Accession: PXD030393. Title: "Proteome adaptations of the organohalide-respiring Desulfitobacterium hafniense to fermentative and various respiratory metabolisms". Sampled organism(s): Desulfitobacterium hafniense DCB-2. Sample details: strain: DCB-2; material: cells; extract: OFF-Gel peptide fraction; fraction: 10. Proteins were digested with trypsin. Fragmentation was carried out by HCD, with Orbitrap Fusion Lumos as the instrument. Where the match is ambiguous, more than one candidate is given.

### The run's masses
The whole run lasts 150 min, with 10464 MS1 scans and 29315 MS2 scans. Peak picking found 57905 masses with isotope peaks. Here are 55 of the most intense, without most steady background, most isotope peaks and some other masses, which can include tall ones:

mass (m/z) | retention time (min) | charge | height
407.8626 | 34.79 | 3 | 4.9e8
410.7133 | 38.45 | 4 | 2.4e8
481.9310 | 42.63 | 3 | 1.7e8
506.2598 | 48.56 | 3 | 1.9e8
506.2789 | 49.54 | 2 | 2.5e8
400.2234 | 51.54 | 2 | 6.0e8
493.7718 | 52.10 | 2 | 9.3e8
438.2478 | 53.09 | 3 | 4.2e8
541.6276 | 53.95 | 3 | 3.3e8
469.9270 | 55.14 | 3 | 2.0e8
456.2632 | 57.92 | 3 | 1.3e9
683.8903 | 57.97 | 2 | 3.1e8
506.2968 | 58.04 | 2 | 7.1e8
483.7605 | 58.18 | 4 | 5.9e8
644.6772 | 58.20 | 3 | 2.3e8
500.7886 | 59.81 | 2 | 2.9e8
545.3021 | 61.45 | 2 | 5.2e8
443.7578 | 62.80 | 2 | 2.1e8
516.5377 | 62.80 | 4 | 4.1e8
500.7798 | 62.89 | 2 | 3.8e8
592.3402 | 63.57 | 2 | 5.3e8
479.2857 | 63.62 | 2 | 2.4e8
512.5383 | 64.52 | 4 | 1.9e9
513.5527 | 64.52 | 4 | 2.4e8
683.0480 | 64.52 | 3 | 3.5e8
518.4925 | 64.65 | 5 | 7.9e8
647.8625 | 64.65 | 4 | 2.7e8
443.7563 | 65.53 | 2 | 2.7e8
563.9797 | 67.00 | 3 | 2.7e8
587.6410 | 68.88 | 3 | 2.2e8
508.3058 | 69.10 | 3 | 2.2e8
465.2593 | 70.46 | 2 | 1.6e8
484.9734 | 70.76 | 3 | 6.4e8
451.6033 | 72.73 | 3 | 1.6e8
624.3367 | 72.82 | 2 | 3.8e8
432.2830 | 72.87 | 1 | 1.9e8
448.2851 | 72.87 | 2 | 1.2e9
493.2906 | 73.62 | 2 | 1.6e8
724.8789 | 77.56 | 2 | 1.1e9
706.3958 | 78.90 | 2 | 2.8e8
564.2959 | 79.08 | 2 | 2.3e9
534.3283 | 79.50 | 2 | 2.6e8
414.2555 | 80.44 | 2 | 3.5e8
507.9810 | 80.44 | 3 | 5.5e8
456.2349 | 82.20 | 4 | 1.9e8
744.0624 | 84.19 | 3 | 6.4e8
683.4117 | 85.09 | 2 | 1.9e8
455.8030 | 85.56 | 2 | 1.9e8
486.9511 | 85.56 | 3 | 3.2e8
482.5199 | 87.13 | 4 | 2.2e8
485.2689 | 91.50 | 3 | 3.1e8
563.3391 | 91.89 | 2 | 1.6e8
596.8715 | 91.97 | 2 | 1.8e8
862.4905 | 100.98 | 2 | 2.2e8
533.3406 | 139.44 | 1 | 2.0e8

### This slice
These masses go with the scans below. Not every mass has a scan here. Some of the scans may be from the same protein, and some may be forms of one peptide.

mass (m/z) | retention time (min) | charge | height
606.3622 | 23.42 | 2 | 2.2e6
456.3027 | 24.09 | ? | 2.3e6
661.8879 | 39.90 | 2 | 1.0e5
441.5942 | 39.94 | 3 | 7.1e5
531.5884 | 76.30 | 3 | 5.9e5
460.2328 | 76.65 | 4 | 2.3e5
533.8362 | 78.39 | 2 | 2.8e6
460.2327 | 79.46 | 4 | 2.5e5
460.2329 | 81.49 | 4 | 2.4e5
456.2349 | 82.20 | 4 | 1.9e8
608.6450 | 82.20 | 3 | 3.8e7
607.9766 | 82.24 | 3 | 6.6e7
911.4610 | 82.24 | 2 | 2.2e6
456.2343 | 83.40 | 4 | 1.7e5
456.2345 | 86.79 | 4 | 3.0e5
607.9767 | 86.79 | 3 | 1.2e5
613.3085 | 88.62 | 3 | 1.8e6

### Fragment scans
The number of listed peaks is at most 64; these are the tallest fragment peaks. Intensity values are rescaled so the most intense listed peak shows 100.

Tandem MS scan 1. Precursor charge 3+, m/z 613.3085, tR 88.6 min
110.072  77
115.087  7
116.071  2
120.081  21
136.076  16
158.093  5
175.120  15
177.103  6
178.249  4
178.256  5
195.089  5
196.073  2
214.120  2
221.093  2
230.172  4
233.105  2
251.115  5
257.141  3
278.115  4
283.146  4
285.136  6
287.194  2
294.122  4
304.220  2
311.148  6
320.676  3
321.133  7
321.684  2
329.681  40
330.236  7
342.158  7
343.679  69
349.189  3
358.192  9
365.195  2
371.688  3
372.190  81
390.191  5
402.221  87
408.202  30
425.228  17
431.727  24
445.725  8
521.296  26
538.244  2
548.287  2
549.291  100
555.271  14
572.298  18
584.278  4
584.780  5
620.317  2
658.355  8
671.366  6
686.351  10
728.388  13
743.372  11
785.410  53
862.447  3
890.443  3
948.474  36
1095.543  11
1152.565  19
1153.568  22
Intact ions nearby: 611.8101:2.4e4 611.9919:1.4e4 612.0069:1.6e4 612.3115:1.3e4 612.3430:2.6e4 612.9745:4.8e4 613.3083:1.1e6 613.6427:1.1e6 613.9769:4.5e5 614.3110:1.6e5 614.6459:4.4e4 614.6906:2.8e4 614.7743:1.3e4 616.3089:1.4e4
Interpreted peaks:
| m/z | ion |
|---|---|
| 175.12 | y1 |
| 425.23 | y3 |
| 572.30 | y4 |
| 671.37 | y5 |
| 728.39 | y6 |
| 785.41 | y7 |
| 948.47 | y8 |
| 1095.54 | y9 |
| 1152.57 | y10 |
| 287.19 | b1 |
| 402.22 | b2 |
| 549.29 | b3 |
| 686.35 | b4 |
| 343.68 | b4^2 |
| 743.37 | b5 |
| 372.19 | b5^2 |
| 890.44 | b6 |
| 445.73 | b6^2 |
| 584.28 | b9^2 |
| 158.09 | y1-NH3 |
| 311.15 | y2-NH3 |
| 408.20 | y3-NH3 |
| 555.27 | y4-NH3 |
| 521.30 | a3 |
| 658.36 | a4 |
| 862.45 | a6 |
| 195.09 | HG internal |
| 214.12 | GGV internal |
| 221.09 | YG internal |
| 251.12 | PH[+15.9949] internal |
| 257.14 | FH-CO internal |
| 278.12 | YGG internal |
| 285.14 | FH internal |
| 342.16 | FHG internal |
| 110.07 | H immonium |
| 120.08 | F immonium |
| 136.08 | Y immonium |
| 230.17 | whole tag |
| 584.78 | b9^2 isotope |
| 1153.57 | y10 isotope |
Proposed sequence: [+229.1629]-GDFHGFYGGVFPH[+15.9949]R
Estimated probability: 0.65
Other possibilities: [+229.1629]-GDFHGFYGGVFP[+15.9949]HR (0.05)
Protein: Transcriptional regulator, MarR family (Dhaf_0324, B8G0X2), if the peptide is right

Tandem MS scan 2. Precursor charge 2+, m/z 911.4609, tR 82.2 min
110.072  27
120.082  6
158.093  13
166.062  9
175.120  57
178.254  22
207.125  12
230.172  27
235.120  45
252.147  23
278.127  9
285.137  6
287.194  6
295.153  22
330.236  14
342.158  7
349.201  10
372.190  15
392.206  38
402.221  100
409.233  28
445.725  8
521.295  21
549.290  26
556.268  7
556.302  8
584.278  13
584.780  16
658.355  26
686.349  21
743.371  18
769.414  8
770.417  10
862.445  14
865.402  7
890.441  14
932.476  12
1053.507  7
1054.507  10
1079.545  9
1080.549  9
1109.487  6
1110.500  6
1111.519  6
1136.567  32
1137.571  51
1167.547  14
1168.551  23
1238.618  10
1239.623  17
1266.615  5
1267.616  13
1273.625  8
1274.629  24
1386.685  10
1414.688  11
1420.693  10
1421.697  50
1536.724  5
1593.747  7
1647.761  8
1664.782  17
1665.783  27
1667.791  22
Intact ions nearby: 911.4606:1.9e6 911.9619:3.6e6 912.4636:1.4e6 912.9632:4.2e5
Interpreted peaks:
| m/z | ion |
|---|---|
| 175.12 | y1 |
| 409.23 | y3 |
| 556.30 | y4 |
| 769.41 | y7 |
| 932.48 | y8 |
| 1079.55 | y9 |
| 1136.57 | y10 |
| 1273.63 | y11 |
| 1420.69 | y12 |
| 287.19 | b1 |
| 402.22 | b2 |
| 549.29 | b3 |
| 686.35 | b4 |
| 743.37 | b5 |
| 890.44 | b6 |
| 1053.51 | b7 |
| 1167.55 | b9 |
| 584.28 | b9^2 |
| 1266.62 | b10 |
| 158.09 | y1-NH3 |
| 295.15 | y2-NH3 |
| 392.21 | y3-NH3 |
| 521.30 | a3 |
| 658.36 | a4 |
| 862.45 | a6 |
| 1238.62 | a10 |
| 207.13 | PH-CO internal |
| 235.12 | PH internal |
| 285.14 | FH internal |
| 342.16 | FHG internal |
| 110.07 | H immonium |
| 120.08 | F immonium |
| 230.17 | whole tag |
| 584.78 | b9^2 isotope |
| 1080.55 | y9 isotope |
Proposed sequence: [+229.1629]-GDFHGFYGGVFPHR
Estimated probability: 0.99
Protein: Transcriptional regulator, MarR family (Dhaf_0324, B8G0X2)

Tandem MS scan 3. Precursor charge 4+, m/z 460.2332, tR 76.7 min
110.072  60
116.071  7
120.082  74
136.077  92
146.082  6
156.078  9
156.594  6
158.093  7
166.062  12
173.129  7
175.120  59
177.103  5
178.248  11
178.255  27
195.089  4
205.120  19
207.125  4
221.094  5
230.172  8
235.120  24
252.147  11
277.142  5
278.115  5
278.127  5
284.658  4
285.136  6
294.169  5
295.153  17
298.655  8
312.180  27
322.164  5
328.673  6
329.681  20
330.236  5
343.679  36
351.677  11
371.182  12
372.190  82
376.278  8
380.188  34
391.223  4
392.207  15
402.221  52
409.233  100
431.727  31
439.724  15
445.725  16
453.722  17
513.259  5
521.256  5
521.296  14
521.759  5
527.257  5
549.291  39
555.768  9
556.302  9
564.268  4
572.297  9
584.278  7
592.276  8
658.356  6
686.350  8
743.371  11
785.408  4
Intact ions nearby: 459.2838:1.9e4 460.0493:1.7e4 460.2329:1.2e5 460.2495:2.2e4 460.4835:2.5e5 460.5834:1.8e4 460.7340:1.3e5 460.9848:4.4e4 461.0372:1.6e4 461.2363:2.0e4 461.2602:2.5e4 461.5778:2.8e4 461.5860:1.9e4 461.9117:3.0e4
Interpreted peaks: no ion series assigned
Proposed sequence: unknown

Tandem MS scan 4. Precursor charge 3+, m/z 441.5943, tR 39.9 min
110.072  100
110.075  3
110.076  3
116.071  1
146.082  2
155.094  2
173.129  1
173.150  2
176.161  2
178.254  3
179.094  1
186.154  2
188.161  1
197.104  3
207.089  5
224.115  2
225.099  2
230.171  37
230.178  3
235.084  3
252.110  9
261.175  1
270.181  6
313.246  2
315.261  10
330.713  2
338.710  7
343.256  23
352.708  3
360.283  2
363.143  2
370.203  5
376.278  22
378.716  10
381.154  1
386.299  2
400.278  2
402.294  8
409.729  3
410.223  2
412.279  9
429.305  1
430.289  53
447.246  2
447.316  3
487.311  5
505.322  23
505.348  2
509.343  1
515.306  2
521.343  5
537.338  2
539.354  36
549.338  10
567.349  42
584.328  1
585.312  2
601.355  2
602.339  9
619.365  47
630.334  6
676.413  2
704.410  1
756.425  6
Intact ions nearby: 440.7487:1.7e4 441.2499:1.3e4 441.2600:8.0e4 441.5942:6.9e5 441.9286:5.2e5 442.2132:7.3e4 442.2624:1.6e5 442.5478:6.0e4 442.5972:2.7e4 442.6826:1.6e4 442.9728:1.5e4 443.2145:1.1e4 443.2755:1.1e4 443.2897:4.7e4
Interpreted peaks:
| m/z | ion |
|---|---|
| 376.28 | y1 |
| 505.32 | y2 |
| 619.37 | y3 |
| 756.43 | y4 |
| 378.72 | y4^2 |
| 447.25 | y5^2 |
| 343.26 | b1 |
| 430.29 | b2 |
| 567.35 | b3 |
| 704.41 | b4 |
| 352.71 | b4^2 |
| 409.73 | b5^2 |
| 487.31 | y2-H2O |
| 601.36 | y3-H2O |
| 602.34 | y3-NH3 |
| 370.20 | y4-NH3^2 |
| 412.28 | b2-H2O |
| 549.34 | b3-H2O |
| 315.26 | a1 |
| 402.29 | a2 |
| 539.35 | a3 |
| 676.41 | a4 |
| 197.10 | SH-CO internal |
| 207.09 | SH-H2O internal |
| 224.12 | HN-CO internal |
| 225.10 | SH internal |
| 252.11 | HN internal |
| 363.14 | HNE-H2O internal |
| 381.15 | HNE internal |
| 110.07 | H immonium |
| 230.17 | whole tag |
Proposed sequence: [+229.1629]-LSHHNEK[+229.1629]
Estimated probability: 0.99
Protein: CsoR family transcriptional regulator (Dhaf_3728, B8FRI4)

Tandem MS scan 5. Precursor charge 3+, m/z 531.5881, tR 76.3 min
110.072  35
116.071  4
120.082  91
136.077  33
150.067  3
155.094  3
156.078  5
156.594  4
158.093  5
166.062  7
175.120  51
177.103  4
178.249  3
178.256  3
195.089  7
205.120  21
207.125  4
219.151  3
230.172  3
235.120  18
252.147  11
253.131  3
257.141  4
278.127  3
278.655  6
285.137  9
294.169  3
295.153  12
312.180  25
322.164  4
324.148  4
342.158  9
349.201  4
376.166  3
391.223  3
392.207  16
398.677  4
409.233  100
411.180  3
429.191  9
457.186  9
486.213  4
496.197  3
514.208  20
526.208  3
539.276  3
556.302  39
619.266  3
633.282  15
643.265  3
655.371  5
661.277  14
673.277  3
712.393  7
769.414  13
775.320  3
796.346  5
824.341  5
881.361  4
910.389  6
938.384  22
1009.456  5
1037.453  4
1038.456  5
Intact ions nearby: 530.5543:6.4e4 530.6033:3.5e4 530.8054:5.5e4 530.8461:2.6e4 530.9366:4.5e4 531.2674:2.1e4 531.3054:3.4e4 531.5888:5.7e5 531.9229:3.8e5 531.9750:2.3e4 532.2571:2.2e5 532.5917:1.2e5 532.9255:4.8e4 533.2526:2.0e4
Against scan 2, the neutral mass is about 229.16 Da lighter. Recurring here: that scan's y1, y3, y4 and y7. Moved by the same mass: scan 2's b4 to 457.19, b5 to 514.21, b6 to 661.28, b7 to 824.34, b9 to 938.38.
Interpreted peaks:
| m/z | ion |
|---|---|
| 175.12 | y1 |
| 312.18 | y2 |
| 156.59 | y2^2 |
| 409.23 | y3 |
| 205.12 | y3^2 |
| 556.30 | y4 |
| 278.66 | y4^2 |
| 655.37 | y5 |
| 712.39 | y6 |
| 769.41 | y7 |
| 457.19 | b4 |
| 514.21 | b5 |
| 661.28 | b6 |
| 824.34 | b7 |
| 881.36 | b8 |
| 938.38 | b9 |
| 1037.45 | b10 |
| 158.09 | y1-NH3 |
| 294.17 | y2-H2O |
| 295.15 | y2-NH3 |
| 391.22 | y3-H2O |
| 392.21 | y3-NH3 |
| 539.28 | y4-NH3 |
| 496.20 | b5-H2O |
| 643.27 | b6-H2O |
| 429.19 | a4 |
| 486.21 | a5 |
| 633.28 | a6 |
| 796.35 | a7 |
| 910.39 | a9 |
| 1009.46 | a10 |
| 195.09 | HG internal |
| 207.13 | PH-CO internal |
| 235.12 | PH internal |
| 257.14 | FH-CO internal |
| 285.14 | FH internal |
| 342.16 | FHG internal |
| 110.07 | H immonium |
| 120.08 | F immonium |
| 136.08 | Y immonium |
| 1038.46 | b10 isotope |
Proposed sequence: GDFHGFYGGVFPHR
Estimated probability: 0.99
Protein: Transcriptional regulator, MarR family (Dhaf_0324, B8G0X2)

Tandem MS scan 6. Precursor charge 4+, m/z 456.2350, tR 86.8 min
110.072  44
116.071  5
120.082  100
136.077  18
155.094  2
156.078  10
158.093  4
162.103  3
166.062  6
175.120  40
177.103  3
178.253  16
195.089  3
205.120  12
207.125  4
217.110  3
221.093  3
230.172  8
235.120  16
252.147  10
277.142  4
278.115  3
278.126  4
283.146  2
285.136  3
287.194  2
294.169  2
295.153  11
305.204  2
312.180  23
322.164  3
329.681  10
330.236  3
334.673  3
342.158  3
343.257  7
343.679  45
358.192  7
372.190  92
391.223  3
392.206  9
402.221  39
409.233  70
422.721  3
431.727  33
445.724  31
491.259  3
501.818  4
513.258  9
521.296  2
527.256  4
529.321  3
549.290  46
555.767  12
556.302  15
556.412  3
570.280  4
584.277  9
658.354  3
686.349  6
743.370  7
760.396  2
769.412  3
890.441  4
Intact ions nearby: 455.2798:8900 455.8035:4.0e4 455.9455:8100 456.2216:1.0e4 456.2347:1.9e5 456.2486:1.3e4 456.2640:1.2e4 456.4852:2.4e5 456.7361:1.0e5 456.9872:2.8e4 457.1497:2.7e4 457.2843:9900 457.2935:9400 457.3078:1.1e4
Same neutral mass as scan 2, at another charge, but 5 min later. Recurring here: scan 2's b4, b5, b6, b9^2, y1, y3, y4 and y7.
Interpreted peaks:
| m/z | ion |
|---|---|
| 175.12 | y1 |
| 312.18 | y2 |
| 409.23 | y3 |
| 205.12 | y3^2 |
| 556.30 | y4 |
| 769.41 | y7 |
| 287.19 | b1 |
| 402.22 | b2 |
| 549.29 | b3 |
| 686.35 | b4 |
| 343.68 | b4^2 |
| 743.37 | b5 |
| 372.19 | b5^2 |
| 890.44 | b6 |
| 445.72 | b6^2 |
| 527.26 | b7^2 |
| 555.77 | b8^2 |
| 584.28 | b9^2 |
| 158.09 | y1-NH3 |
| 294.17 | y2-H2O |
| 295.15 | y2-NH3 |
| 391.22 | y3-H2O |
| 392.21 | y3-NH3 |
| 334.67 | b4-H2O^2 |
| 521.30 | a3 |
| 658.35 | a4 |
| 195.09 | HG internal |
| 207.13 | PH-CO internal |
| 221.09 | YG internal |
| 235.12 | PH internal |
| 278.12 | YGG internal |
| 285.14 | FH internal |
| 342.16 | FHG internal |
| 110.07 | H immonium |
| 120.08 | F immonium |
| 136.08 | Y immonium |
| 230.17 | whole tag |
Proposed sequence: [+229.1629]-GDFHGFYGGVFPHR
Estimated probability: 0.99
Protein: Transcriptional regulator, MarR family (Dhaf_0324, B8G0X2)

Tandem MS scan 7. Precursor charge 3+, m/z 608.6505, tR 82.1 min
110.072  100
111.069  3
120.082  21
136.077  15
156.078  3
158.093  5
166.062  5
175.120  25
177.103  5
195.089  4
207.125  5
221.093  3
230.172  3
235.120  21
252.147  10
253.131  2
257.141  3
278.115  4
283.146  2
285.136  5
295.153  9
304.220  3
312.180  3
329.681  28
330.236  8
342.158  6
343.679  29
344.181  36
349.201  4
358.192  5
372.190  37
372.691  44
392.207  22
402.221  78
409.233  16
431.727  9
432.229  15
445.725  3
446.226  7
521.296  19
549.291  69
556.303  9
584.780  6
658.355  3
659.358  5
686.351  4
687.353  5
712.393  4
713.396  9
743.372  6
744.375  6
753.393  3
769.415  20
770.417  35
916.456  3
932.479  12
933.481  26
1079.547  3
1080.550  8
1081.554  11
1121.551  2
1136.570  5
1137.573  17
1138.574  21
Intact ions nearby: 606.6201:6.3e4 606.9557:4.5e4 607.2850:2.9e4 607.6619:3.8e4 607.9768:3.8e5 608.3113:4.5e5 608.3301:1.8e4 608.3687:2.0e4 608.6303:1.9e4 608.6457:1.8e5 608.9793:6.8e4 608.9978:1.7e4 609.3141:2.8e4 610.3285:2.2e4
Interpreted peaks:
| m/z | ion |
|---|---|
| 175.12 | y1 |
| 312.18 | y2 |
| 409.23 | y3 |
| 556.30 | y4 |
| 712.39 | y6 |
| 769.42 | y7 |
| 932.48 | y8 |
| 1079.55 | y9 |
| 1136.57 | y10 |
| 402.22 | b2 |
| 549.29 | b3 |
| 686.35 | b4 |
| 343.68 | b4^2 |
| 743.37 | b5 |
| 372.19 | b5^2 |
| 445.73 | b6^2 |
| 158.09 | y1-NH3 |
| 295.15 | y2-NH3 |
| 392.21 | y3-NH3 |
| 521.30 | a3 |
| 658.36 | a4 |
| 195.09 | HG internal |
| 207.13 | PH-CO internal |
| 221.09 | YG internal |
| 235.12 | PH internal |
| 257.14 | FH-CO internal |
| 278.12 | YGG internal |
| 285.14 | FH internal |
| 342.16 | FHG internal |
| 110.07 | H immonium |
| 120.08 | F immonium |
| 136.08 | Y immonium |
| 230.17 | whole tag |
| 344.18 | b4^2 isotope |
| 372.69 | b5^2 isotope |
| 446.23 | b6^2 isotope |
| 659.36 | a4 isotope |
| 687.35 | b4 isotope |
| 713.40 | y6 isotope |
| 744.38 | b5 isotope |
| 770.42 | y7 isotope |
| 933.48 | y8 isotope |
| 1080.55 | y9 isotope |
| 1081.55 | y9 2nd isotope |
| 1137.57 | y10 isotope |
| 1138.57 | y10 2nd isotope |
Proposed sequence: [+229.1629]-GDFHGFYGGVFPHR with an M+2 precursor
Estimated probability: 0.90
Protein: Transcriptional regulator, MarR family (Dhaf_0324, B8G0X2)

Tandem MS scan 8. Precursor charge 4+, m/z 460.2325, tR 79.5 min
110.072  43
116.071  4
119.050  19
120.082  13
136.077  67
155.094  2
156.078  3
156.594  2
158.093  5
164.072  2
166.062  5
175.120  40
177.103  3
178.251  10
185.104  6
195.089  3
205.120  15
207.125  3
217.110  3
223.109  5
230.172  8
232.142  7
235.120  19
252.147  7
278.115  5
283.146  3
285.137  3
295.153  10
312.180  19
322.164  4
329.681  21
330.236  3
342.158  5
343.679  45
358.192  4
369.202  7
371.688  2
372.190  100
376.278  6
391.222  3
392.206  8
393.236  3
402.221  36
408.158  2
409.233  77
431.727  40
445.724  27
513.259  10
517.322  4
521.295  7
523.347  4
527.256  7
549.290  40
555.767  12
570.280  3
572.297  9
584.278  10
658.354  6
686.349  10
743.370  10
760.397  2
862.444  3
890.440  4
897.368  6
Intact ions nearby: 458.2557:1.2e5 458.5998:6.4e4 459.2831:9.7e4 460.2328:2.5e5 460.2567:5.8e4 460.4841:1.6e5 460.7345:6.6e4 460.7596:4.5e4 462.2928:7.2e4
Interpreted peaks: no ion series assigned
Proposed sequence: none found

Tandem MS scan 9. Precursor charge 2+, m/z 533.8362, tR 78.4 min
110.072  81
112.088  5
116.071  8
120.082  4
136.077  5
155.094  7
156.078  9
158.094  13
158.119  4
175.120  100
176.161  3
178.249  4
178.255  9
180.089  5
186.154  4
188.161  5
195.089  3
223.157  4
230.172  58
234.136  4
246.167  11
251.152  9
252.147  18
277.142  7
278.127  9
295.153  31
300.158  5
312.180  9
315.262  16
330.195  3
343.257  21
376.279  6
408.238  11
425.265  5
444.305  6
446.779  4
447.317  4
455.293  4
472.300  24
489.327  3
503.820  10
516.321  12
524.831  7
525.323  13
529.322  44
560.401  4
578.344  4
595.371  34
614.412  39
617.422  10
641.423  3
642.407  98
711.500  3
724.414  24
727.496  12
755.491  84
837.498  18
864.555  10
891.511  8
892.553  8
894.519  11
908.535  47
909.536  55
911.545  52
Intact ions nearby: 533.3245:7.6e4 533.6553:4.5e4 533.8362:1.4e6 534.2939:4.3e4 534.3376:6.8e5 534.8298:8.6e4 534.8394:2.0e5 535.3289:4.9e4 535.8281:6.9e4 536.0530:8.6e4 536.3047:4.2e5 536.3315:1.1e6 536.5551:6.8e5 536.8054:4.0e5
Interpreted peaks:
| m/z | ion |
|---|---|
| 175.12 | y1 |
| 312.18 | y2 |
| 425.27 | y3 |
| 595.37 | y5 |
| 724.41 | y6 |
| 343.26 | b1 |
| 472.30 | b2 |
| 529.32 | b3 |
| 642.41 | b4 |
| 755.49 | b5 |
| 892.55 | b6 |
| 446.78 | b6^2 |
| 158.09 | y1-NH3 |
| 295.15 | y2-NH3 |
| 408.24 | y3-NH3 |
| 578.34 | y5-NH3 |
| 315.26 | a1 |
| 444.31 | a2 |
| 614.41 | a4 |
| 727.50 | a5 |
| 864.56 | a6 |
| 524.83 | precursor-H2O^2 |
| 525.32 | precursor-NH3^2 |
| 223.16 | LH-CO internal |
| 251.15 | LH internal |
| 300.16 | Q[+0.9840]GL internal |
| 110.07 | H immonium |
| 112.09 | R-NH3 immonium |
| 230.17 | whole tag |
Proposed sequence: [+229.1629]-LQ[+0.9840]GLLHR
Estimated probability: 0.99
Protein: Transcriptional regulator, MarR family (Dhaf_0324, B8G0X2)

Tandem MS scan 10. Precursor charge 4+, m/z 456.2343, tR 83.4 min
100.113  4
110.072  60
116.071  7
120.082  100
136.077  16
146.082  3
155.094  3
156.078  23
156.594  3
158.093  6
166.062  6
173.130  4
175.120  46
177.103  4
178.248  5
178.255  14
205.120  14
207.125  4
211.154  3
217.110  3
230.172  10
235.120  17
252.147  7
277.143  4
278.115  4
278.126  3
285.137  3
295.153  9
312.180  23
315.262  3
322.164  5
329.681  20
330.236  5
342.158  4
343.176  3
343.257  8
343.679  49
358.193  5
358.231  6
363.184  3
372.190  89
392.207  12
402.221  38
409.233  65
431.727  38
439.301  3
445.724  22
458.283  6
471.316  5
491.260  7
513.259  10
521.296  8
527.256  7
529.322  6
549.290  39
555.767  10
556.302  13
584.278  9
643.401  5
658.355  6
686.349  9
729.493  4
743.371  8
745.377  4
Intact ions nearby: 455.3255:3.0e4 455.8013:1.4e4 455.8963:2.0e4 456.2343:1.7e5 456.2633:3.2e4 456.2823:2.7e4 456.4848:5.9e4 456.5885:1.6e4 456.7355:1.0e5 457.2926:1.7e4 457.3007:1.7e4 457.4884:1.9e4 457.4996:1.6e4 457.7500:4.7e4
Same neutral mass as scan 2, in a different charge state. Recurring here: scan 2's b2, b3, b4, b5, b9^2, y1, y3 and y4.
Interpreted peaks:
| m/z | ion |
|---|---|
| 175.12 | y1 |
| 312.18 | y2 |
| 156.59 | y2^2 |
| 409.23 | y3 |
| 205.12 | y3^2 |
| 556.30 | y4 |
| 402.22 | b2 |
| 549.29 | b3 |
| 686.35 | b4 |
| 343.68 | b4^2 |
| 743.37 | b5 |
| 372.19 | b5^2 |
| 445.72 | b6^2 |
| 527.26 | b7^2 |
| 555.77 | b8^2 |
| 584.28 | b9^2 |
| 158.09 | y1-NH3 |
| 295.15 | y2-NH3 |
| 392.21 | y3-NH3 |
| 363.18 | b5-H2O^2 |
| 521.30 | a3 |
| 658.36 | a4 |
| 207.13 | PH-CO internal |
| 235.12 | PH internal |
| 278.12 | YGG internal |
| 285.14 | FH internal |
| 342.16 | FHG internal |
| 110.07 | H immonium |
| 120.08 | F immonium |
| 136.08 | Y immonium |
| 230.17 | whole tag |
Proposed sequence: [+229.1629]-GDFHGFYGGVFPHR
Estimated probability: 0.99
Protein: Transcriptional regulator, MarR family (Dhaf_0324, B8G0X2)

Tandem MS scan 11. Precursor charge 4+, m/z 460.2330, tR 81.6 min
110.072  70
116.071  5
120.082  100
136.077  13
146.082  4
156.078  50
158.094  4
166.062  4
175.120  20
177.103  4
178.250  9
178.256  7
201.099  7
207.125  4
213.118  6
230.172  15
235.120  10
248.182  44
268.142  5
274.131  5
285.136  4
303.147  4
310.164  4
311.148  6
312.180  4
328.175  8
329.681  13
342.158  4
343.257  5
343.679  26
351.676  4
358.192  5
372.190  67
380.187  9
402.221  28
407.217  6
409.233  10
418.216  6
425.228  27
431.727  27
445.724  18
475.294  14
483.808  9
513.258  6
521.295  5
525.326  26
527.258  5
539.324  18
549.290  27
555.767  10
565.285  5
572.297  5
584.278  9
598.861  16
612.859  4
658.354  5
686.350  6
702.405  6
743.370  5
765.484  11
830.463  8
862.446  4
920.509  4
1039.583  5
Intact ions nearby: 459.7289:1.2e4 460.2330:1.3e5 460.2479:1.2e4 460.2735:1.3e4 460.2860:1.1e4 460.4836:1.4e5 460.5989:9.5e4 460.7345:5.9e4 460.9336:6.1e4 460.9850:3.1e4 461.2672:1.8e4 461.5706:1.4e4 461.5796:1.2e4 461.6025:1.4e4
Compared with scan 6, this peptide measures about 15.99 Da heavier. The peaks in common include scan 6's b4^2, b5, b5^2, b6^2, b7^2, b8^2, b9^2 and y1. Moved by the same mass, divided by the ion's charge: that scan's y2 to 328.18, y3 to 425.23, y3^2 to 213.12, y4 to 572.30.
Interpreted peaks:
| m/z | ion |
|---|---|
| 175.12 | y1 |
| 328.18 | y2 |
| 425.23 | y3 |
| 213.12 | y3^2 |
| 572.30 | y4 |
| 402.22 | b2 |
| 549.29 | b3 |
| 686.35 | b4 |
| 343.68 | b4^2 |
| 743.37 | b5 |
| 372.19 | b5^2 |
| 445.72 | b6^2 |
| 527.26 | b7^2 |
| 555.77 | b8^2 |
| 584.28 | b9^2 |
| 158.09 | y1-NH3 |
| 310.16 | y2-H2O |
| 311.15 | y2-NH3 |
| 156.08 | y2-NH3^2 |
| 407.22 | y3-H2O |
| 521.30 | a3 |
| 658.35 | a4 |
| 285.14 | FH internal |
| 342.16 | FHG internal |
| 110.07 | H immonium |
| 120.08 | F immonium |
| 136.08 | Y immonium |
| 230.17 | whole tag |
Proposed sequence: [+229.1629]-GDFHGFYGGVFPH[+15.9949]R
Estimated probability: 0.70
Protein: Transcriptional regulator, MarR family (Dhaf_0324, B8G0X2), if the peptide is right

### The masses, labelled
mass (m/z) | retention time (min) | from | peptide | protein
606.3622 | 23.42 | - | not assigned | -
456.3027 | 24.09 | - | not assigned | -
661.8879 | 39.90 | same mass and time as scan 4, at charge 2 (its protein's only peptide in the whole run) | [+229.1629]-LSHHNEK[+229.1629] | CsoR family transcriptional regulator (B8FRI4) (rests on one peptide)
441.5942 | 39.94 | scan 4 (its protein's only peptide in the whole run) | [+229.1629]-LSHHNEK[+229.1629] | CsoR family transcriptional regulator (B8FRI4) (rests on one peptide)
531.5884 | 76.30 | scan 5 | GDFHGFYGGVFPHR | Transcriptional regulator, MarR family (B8G0X2)
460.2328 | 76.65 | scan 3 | not assigned | -
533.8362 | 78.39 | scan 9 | [+229.1629]-LQ[+0.9840]GLLHR | Transcriptional regulator, MarR family (B8G0X2)
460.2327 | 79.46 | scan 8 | not assigned | -
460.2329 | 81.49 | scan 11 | [+229.1629]-GDFHGFYGGVFPH[+15.9949]R (uncertain) | Transcriptional regulator, MarR family (B8G0X2), if the peptide is right
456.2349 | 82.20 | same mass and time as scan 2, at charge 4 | [+229.1629]-GDFHGFYGGVFPHR | Transcriptional regulator, MarR family (B8G0X2)
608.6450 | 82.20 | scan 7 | [+229.1629]-GDFHGFYGGVFPHR with an M+2 precursor | Transcriptional regulator, MarR family (B8G0X2)
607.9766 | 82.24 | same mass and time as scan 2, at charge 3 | [+229.1629]-GDFHGFYGGVFPHR | Transcriptional regulator, MarR family (B8G0X2)
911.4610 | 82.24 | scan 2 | [+229.1629]-GDFHGFYGGVFPHR | Transcriptional regulator, MarR family (B8G0X2)
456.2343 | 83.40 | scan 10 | [+229.1629]-GDFHGFYGGVFPHR | Transcriptional regulator, MarR family (B8G0X2)
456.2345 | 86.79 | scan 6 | [+229.1629]-GDFHGFYGGVFPHR | Transcriptional regulator, MarR family (B8G0X2)
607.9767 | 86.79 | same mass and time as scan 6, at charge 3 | [+229.1629]-GDFHGFYGGVFPHR | Transcriptional regulator, MarR family (B8G0X2)
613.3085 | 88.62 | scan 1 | [+229.1629]-GDFHGFYGGVFPH[+15.9949]R (uncertain) | Transcriptional regulator, MarR family (B8G0X2), if the peptide is right

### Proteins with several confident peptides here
- Scans 2, 5, 6, 7, 9 and 10: 2 peptides of Transcriptional regulator, MarR family (Dhaf_0324, B8G0X2). These scans cover residues 15-21 and 177-190 of its 203 residues. Scans 1 and 11 may belong here too.